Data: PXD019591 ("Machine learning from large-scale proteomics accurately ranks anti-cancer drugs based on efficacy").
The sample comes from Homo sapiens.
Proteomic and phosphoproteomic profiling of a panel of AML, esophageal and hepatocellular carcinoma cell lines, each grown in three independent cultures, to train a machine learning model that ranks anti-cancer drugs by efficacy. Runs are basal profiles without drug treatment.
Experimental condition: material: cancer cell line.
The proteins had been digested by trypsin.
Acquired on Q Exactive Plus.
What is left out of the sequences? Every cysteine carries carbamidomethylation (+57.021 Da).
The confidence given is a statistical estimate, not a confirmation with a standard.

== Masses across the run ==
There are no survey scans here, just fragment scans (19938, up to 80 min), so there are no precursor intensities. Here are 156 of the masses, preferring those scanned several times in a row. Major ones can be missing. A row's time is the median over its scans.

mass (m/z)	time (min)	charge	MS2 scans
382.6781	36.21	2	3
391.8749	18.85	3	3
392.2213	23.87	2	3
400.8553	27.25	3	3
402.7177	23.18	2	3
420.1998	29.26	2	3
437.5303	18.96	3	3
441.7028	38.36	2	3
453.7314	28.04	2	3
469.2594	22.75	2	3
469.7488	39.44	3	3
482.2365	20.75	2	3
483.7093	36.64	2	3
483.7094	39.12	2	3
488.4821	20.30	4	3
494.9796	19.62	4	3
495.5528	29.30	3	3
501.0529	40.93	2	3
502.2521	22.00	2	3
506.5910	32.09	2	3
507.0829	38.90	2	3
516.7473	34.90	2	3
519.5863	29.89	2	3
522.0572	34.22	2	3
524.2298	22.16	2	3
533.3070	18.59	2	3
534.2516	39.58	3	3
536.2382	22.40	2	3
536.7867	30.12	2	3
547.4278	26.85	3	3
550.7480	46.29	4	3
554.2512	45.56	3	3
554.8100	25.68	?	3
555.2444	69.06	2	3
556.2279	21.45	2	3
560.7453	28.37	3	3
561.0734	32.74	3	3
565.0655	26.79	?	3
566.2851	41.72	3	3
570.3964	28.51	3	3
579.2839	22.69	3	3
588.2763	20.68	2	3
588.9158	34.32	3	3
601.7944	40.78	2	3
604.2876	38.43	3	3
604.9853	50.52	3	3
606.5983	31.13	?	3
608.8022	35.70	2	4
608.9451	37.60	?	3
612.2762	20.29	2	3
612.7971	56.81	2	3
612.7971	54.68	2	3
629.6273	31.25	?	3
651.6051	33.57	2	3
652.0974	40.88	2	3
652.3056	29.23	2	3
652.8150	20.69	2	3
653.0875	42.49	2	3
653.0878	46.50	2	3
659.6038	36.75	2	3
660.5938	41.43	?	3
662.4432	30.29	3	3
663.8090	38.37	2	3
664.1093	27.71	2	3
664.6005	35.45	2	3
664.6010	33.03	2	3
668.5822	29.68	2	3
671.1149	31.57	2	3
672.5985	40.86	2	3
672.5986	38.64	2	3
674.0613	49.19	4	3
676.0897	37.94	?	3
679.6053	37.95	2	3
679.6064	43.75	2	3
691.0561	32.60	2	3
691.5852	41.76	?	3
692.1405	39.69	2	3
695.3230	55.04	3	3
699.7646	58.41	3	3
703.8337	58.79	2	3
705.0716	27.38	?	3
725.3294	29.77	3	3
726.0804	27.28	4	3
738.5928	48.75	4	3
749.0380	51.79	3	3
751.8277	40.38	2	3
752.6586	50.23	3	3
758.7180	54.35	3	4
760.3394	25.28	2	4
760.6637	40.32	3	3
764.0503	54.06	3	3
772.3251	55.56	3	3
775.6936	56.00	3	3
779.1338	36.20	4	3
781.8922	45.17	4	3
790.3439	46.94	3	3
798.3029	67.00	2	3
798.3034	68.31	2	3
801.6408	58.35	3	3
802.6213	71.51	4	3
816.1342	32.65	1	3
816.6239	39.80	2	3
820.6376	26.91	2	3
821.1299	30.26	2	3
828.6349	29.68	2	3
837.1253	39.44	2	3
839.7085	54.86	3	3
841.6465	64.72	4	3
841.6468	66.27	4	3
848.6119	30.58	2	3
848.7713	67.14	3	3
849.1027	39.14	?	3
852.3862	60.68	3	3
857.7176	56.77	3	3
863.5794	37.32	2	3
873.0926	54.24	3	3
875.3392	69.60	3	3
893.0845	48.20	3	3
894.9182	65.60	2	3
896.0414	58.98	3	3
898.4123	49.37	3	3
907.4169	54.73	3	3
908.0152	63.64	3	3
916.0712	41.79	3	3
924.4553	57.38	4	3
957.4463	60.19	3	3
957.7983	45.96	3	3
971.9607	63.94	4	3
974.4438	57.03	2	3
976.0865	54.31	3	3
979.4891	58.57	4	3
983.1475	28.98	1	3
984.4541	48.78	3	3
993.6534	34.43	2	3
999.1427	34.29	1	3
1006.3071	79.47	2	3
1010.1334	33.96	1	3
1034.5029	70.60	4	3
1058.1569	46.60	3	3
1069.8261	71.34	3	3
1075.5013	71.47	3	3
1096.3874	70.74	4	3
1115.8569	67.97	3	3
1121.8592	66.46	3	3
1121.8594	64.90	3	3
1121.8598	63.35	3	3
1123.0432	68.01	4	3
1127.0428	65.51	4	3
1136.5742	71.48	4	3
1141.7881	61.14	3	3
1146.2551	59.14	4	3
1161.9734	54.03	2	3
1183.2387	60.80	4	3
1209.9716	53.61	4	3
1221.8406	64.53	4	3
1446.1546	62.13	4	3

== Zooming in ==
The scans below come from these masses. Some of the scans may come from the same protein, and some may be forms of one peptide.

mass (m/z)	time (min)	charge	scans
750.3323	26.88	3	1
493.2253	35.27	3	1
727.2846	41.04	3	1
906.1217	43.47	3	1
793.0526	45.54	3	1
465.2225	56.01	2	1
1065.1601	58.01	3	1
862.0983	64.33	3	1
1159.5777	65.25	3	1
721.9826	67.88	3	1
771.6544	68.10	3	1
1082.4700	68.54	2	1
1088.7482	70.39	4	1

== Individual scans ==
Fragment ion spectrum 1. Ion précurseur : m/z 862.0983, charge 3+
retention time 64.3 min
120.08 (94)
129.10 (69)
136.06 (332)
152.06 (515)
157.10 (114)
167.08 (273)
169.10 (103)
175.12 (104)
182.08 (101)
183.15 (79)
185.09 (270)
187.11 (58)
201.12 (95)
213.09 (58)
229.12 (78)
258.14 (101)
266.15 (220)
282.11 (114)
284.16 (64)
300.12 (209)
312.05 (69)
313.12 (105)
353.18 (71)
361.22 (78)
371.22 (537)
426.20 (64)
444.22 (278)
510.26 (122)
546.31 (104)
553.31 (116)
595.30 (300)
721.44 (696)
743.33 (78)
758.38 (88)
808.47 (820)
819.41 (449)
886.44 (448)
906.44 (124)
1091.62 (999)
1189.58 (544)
Call: SGIGQPAFQPDSPLPSVSPALS[Phospho]PVR - 0.90
Peak annotations: 1091.62 (y11-H3PO4) | 808.47 (y8-H3PO4) | 721.44 (y7-H3PO4) | 819.41 (y7) | 886.44 (b9) | 595.30 (y11++) | 444.22 (internal-QPAF) | 167.08 (internal-SP-H2O) | 185.09 (internal-SP) | 266.15 (internal-PSV-H2O) | 300.12 (internal-PDS) | 906.44 (y8) | 510.26 (internal-PDSPL) | 157.10 (internal-SP-CO) | 282.11 (internal-PDS-H2O) | 175.12 (y1) | 546.31 (y11-H3PO4++) | 169.10 (internal-PA) | 258.14 (b3) | 120.08 (imm(F)) | 758.38 (b8) | 361.22 (y7-H3PO4++) | 284.16 (internal-PSV) | 426.20 (b5-NH3) | 187.11 (internal-SV) | 213.09 (internal-PD)

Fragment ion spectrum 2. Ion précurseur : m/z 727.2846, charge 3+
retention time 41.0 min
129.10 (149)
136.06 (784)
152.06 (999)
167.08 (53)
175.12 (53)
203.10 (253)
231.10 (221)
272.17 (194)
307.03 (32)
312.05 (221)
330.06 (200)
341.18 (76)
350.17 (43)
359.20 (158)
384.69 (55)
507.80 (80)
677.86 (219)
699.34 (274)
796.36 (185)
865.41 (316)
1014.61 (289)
Call: TEMDKS[Phospho]PFNSPS[Phospho]PQDSPR - 0.45; TEMDKSPFNS[Phospho]PS[Phospho]PQDSPR - 0.40
Same sequence; the site is what is uncertain.
Peak annotations for the leading candidate: 865.41 (y8-H3PO4) | 699.34 (y6) | 203.10 (a2) | 231.10 (b2) | 272.17 (y2) | 359.20 (y3) | 384.69 (y7-H3PO4++) | 175.12 (y1) | 350.17 (y6++)

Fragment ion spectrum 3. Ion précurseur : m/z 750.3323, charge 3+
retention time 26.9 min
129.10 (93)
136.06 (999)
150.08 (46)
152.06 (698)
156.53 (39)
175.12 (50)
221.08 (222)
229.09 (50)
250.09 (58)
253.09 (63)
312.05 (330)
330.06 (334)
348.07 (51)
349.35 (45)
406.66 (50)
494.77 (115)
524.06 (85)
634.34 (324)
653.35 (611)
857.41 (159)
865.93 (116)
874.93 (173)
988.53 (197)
Call: GGGGSSSSSSELST[Phospho]PEKPPHQR - 0.20; GGGGSSSS[Phospho]SSELSTPEKPPHQR - 0.10; GGGGSSSSSSELS[Phospho]TPEKPPHQR - 0.05; GGGGSSSSSS[Phospho]ELSTPEKPPHQR - 0.05
Same sequence; the site is what is uncertain.
Peak annotations for the leading candidate: 634.34 (y5) | 988.53 (y8) | 874.93 (y16-H3PO4++) | 494.77 (y8++) | 175.12 (y1) | 229.09 (b4)

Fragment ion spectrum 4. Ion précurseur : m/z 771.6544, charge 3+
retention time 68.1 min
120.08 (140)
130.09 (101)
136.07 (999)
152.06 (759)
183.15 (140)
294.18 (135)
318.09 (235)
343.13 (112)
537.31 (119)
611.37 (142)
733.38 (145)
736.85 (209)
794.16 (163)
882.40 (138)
Call: DSDYVYPSLES[Phospho]DEDNPIFK - 0.30; DSDYVYPS[Phospho]LESDEDNPIFK - 0.25
Same sequence; the site is what is uncertain.
Peak annotations for the leading candidate: 318.09 (b3) | 736.85 (y13-H3PO4++) | 733.38 (y6) | 120.08 (imm(F)) | 294.18 (y2) | 130.09 (y1-NH3)

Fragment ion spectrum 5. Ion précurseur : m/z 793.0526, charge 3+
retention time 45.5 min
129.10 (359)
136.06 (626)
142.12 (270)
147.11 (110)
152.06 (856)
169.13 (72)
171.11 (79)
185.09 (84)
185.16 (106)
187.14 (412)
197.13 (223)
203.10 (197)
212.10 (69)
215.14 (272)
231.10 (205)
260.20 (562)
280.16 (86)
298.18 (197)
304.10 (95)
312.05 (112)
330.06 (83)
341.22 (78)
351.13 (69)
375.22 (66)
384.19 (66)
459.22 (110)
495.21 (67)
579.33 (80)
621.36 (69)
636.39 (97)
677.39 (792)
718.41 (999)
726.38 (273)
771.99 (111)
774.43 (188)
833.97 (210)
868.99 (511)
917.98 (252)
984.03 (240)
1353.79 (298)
Call: LTTEATQT[Phospho]PVS[Phospho]NKKPVFDLK - 0.60; LTTEAT[Phospho]QTPVS[Phospho]NKKPVFDLK - 0.25
Same sequence; the site is what is uncertain.
Peak annotations for the leading candidate: 718.41 (y6) | 677.39 (y12-H3PO4++) | 260.20 (y2) | 187.14 (a2) | 129.10 (y1-H2O) | 1353.79 (y12-H3PO4) | 726.38 (y12++) | 215.14 (b2) | 917.98 (y16-H3PO4++) | 197.13 (b2-H2O) | 231.10 (internal-TE) | 203.10 (internal-TT) | 298.18 (b3-H2O) | 147.11 (y1) | 459.22 (internal-PVFD) | 185.09 (internal-TT-H2O) | 579.33 (y10-H3PO4++) | 621.36 (y5) | 375.22 (y3)

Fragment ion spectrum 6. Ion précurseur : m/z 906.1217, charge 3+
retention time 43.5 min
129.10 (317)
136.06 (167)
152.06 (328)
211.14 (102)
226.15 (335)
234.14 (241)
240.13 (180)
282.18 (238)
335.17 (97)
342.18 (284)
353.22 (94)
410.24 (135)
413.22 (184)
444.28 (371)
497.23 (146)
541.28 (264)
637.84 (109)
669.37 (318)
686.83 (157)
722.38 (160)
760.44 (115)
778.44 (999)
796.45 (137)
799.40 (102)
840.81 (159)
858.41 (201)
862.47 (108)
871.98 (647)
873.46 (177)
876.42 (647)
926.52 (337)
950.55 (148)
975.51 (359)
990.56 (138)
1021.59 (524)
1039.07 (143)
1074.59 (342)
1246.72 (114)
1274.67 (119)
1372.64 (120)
Call: MPLAQKPALAPKPTSQT[Phospho]PPAS[Phospho]PLSK - 0.65; MPLAQKPALAPKPTS[Phospho]QTPPAS[Phospho]PLSK - 0.15; MPLAQKPALAPKPT[Phospho]SQTPPAS[Phospho]PLSK - 0.05
Same sequence; the site is what is uncertain.
Peak annotations for the leading candidate: 778.44 (y8-H3PO4) | 871.98 (b17-H3PO4++) | 876.42 (y8) | 1021.59 (b10) | 444.28 (y4) | 975.51 (y19-H3PO4++) | 226.15 (internal-KP) | 669.37 (b6) | 129.10 (y1-H2O) | 342.18 (b3) | 541.28 (b5) | 234.14 (y2) | 282.18 (internal-PLA) | 858.41 (y8-H2O) | 413.22 (b4) | 873.46 (precursor-H3PO4+++) | 686.83 (y13-H3PO4++) | 950.55 (b9) | 410.24 (internal-PLAQ) | 1372.64 (y13-H3PO4) | 1246.72 (b12) | 799.40 (y15-H3PO4++) | 353.22 (internal-PALA)

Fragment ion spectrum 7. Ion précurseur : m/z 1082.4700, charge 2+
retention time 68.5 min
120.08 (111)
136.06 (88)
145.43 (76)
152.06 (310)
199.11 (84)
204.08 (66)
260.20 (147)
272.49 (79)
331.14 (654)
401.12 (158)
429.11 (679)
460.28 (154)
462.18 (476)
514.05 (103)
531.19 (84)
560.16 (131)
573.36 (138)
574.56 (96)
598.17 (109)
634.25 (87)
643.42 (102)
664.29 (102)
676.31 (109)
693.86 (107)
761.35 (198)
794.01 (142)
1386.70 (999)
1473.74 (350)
Call: S[Phospho]FNMMSPTGDNSELLAEIK - 0.90
Peak annotations: 1386.70 (y13) | 429.11 (b3) | 331.14 (b3-H3PO4) | 462.18 (b4-H3PO4) | 1473.74 (y14) | 401.12 (a3) | 460.28 (y4) | 260.20 (y2) | 573.36 (y5) | 560.16 (b4) | 120.08 (imm(F)) | 693.86 (y13++) | 199.11 (internal-PT)

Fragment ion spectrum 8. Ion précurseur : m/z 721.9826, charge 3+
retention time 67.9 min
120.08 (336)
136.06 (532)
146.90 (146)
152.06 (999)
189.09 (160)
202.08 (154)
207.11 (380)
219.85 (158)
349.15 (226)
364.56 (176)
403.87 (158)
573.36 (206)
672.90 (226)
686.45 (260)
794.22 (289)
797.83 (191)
Call: SFNMMS[Phospho]PTGDNSELLAEIK - 0.40; SFNMMSPTGDNS[Phospho]ELLAEIK - 0.10; SFNMMSPT[Phospho]GDNSELLAEIK - 0.05
Same sequence; the site is what is uncertain.
Peak annotations for the leading candidate: 207.11 (a2) | 120.08 (imm(F)) | 686.45 (y6) | 349.15 (b3) | 573.36 (y5)

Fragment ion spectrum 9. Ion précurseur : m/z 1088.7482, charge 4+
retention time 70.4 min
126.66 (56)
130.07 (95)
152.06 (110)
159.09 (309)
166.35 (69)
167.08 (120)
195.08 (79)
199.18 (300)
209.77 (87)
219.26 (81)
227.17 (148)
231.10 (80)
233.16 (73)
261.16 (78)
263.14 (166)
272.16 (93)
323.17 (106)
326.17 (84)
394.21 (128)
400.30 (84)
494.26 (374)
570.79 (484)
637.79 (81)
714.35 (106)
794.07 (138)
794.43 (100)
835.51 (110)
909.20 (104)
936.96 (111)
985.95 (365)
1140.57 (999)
Call: LITEPPQATLWS[Phospho]PSMVCGMTTPPTS[Phospho]PGNVPPDLSHPYSK at M+1 - 0.15; LITEPPQATLWSPSMVCGMTT[Phospho]PPTS[Phospho]PGNVPPDLSHPYSK at M+1 - 0.10; LITEPPQATLWS[Phospho]PSMVCGMTT[Phospho]PPTSPGNVPPDLSHPYSK at M+1 - 0.05
Same sequence; the site is what is uncertain.
Peak annotations for the leading candidate: 1140.57 (y10) | 570.79 (y10++) | 494.26 (y4) | 159.09 (imm(W)) | 199.18 (a2) | 227.17 (b2) | 394.21 (internal-PPQA) | 323.17 (internal-PPQ) | 326.17 (internal-PDL) | 231.10 (internal-TE)

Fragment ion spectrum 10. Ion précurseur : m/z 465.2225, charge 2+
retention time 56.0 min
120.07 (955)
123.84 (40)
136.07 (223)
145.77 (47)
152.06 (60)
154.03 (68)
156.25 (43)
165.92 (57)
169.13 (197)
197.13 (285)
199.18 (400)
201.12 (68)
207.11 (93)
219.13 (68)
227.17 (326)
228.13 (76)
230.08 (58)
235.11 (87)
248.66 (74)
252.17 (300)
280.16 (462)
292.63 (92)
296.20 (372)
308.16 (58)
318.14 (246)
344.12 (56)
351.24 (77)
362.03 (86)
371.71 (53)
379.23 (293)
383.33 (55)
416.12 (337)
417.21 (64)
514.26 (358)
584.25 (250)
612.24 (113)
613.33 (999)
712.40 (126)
Call: AYT[Phospho]PVVVT - 0.99
Peak annotations: 613.33 (b6-H3PO4) | 120.07 (y1) | 296.20 (internal-PVV) | 514.26 (b5-H3PO4) | 416.12 (b3) | 197.13 (internal-PV) | 584.25 (a5) | 318.14 (b3-H3PO4) | 136.07 (imm(Y)) | 169.13 (internal-PV-CO) | 712.40 (b7-H3PO4) | 612.24 (b5) | 207.11 (a2) | 235.11 (b2) | 201.12 (y2-H2O) | 219.13 (y2)

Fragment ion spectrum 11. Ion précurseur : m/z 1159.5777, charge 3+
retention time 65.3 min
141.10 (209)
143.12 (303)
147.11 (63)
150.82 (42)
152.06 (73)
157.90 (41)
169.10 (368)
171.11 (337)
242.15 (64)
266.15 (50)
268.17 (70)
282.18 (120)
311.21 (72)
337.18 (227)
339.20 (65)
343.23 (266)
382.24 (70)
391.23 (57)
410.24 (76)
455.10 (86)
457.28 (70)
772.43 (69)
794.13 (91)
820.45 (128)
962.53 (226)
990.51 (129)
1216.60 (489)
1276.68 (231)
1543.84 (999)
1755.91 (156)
Call: GIAPAPALSVS[Phospho]PQNNHSPDPGLSNLAASYLNPVK - 0.70; GIAPAPALS[Phospho]VSPQNNHSPDPGLSNLAASYLNPVK - 0.15; GIAPAPALSVSPQNNHS[Phospho]PDPGLSNLAASYLNPVK - 0.05
Same sequence; the site is what is uncertain.
Peak annotations for the leading candidate: 1543.84 (y15) | 169.10 (internal-AP) | 171.11 (b2) | 143.12 (a2) | 343.23 (y3) | 1276.68 (y12) | 337.18 (internal-APAP) | 962.53 (y9) | 141.10 (internal-AP-CO) | 1755.91 (y17) | 990.51 (y19++) | 820.45 (y7) | 282.18 (internal-IAP) | 410.24 (b5) | 311.21 (a4) | 382.24 (a5) | 268.17 (internal-PGL) | 457.28 (y4) | 772.43 (y15++) | 339.20 (b4) | 242.15 (b3) | 147.11 (y1) | 266.15 (internal-PAP)

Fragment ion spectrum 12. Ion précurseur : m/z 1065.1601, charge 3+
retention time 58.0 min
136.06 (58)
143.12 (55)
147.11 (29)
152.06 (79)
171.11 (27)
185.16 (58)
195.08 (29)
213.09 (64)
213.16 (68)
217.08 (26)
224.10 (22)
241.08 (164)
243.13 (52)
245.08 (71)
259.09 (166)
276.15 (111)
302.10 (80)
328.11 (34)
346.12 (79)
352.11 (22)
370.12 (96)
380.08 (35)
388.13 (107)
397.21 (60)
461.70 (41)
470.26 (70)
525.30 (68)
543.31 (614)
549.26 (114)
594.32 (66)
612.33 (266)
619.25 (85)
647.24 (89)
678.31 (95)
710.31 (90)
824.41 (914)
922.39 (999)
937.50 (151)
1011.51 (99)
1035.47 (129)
Call: VLSSTINNQAVETDEGIEEEIPDS[Phospho]PGIEK - 0.90
Peak annotations: 922.39 (y8) | 824.41 (y8-H3PO4) | 543.31 (y5) | 612.33 (y6-H3PO4) | 259.09 (internal-EE) | 241.08 (internal-EE-H2O) | 937.50 (y9-H3PO4) | 1035.47 (y9) | 276.15 (y2) | 388.13 (internal-EEE) | 1011.51 (b10-NH3) | 370.12 (internal-EEE-H2O) | 710.31 (y6) | 647.24 (internal-PDS[Phospho]PGI) | 302.10 (internal-DEG) | 346.12 (internal-ETD) | 245.08 (internal-DE) | 470.26 (b5-H2O) | 213.16 (b2) | 525.30 (y5-H2O) | 213.09 (internal-PD) | 397.21 (internal-PGIE) | 185.16 (a2) | 143.12 (internal-AV-CO) | 243.13 (internal-IE) | 461.70 (y8++) | 380.08 (internal-PDS[Phospho]) | 328.11 (internal-ETD-H2O) | 147.11 (y1) | 171.11 (internal-AV) | 217.08 (internal-TD)

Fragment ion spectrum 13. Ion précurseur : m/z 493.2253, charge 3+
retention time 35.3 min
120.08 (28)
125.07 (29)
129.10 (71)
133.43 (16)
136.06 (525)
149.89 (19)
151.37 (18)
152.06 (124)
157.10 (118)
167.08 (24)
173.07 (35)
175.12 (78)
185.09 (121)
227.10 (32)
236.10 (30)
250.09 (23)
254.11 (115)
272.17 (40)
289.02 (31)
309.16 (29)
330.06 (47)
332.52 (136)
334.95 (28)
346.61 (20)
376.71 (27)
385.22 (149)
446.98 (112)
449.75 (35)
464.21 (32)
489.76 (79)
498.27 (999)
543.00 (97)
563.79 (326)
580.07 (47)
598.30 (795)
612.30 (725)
Call: SPS[Phospho]MPENLNRPR - 0.98
Peak annotations: 498.27 (y8++) | 598.30 (y10-H3PO4++) | 563.79 (y9++) | 385.22 (y6++) | 185.09 (b2) | 157.10 (a2) | 254.11 (b3-H3PO4) | 489.76 (y8-NH3++) | 175.12 (y1) | 272.17 (y2) | 449.75 (y7++) | 227.10 (internal-PE) | 464.21 (y11+++) | 376.71 (y6-NH3++) | 167.08 (b2-H2O)

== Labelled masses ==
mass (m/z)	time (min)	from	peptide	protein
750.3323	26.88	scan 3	GGGGSSSSSSELST[Phospho]PEKPPHQR (only a guess)	TSC1, if the peptide is right
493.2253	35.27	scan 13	SPS[Phospho]MPENLNRPR	CDC25C
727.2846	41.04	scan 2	TEMDKS[Phospho]PFNSPS[Phospho]PQDSPR (site uncertain)	NFIC
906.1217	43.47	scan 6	MPLAQKPALAPKPTSQT[Phospho]PPAS[Phospho]PLSK (site uncertain)	CRACD
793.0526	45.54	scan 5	LTTEATQT[Phospho]PVS[Phospho]NKKPVFDLK (site uncertain)	NUSAP1
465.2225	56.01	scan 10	AYT[Phospho]PVVVT	CDK11A (or a close relative)
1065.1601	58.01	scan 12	VLSSTINNQAVETDEGIEEEIPDS[Phospho]PGIEK	ARHGAP12
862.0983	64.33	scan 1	SGIGQPAFQPDSPLPSVSPALS[Phospho]PVR	ESPN
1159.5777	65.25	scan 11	GIAPAPALSVS[Phospho]PQNNHSPDPGLSNLAASYLNPVK (site uncertain)	KIF13B
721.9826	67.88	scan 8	SFNMMS[Phospho]PTGDNSELLAEIK (only a guess)	ESPN, if the peptide is right
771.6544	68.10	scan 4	DSDYVYPSLES[Phospho]DEDNPIFK (only a guess)	PHF2, if the peptide is right
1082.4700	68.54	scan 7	S[Phospho]FNMMSPTGDNSELLAEIK	ESPN
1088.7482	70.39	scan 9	LITEPPQATLWS[Phospho]PSMVCGMTTPPTS[Phospho]PGNVPPDLSHPYSK at M+1 (only a guess)	TSC1, if the peptide is right

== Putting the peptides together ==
- Scans 1 and 7: 2 peptides of Espin (ESPN, B1AK53). These scans cover residues 642-660 and 679-703 of its 854 residues. Scan 8 may belong here too.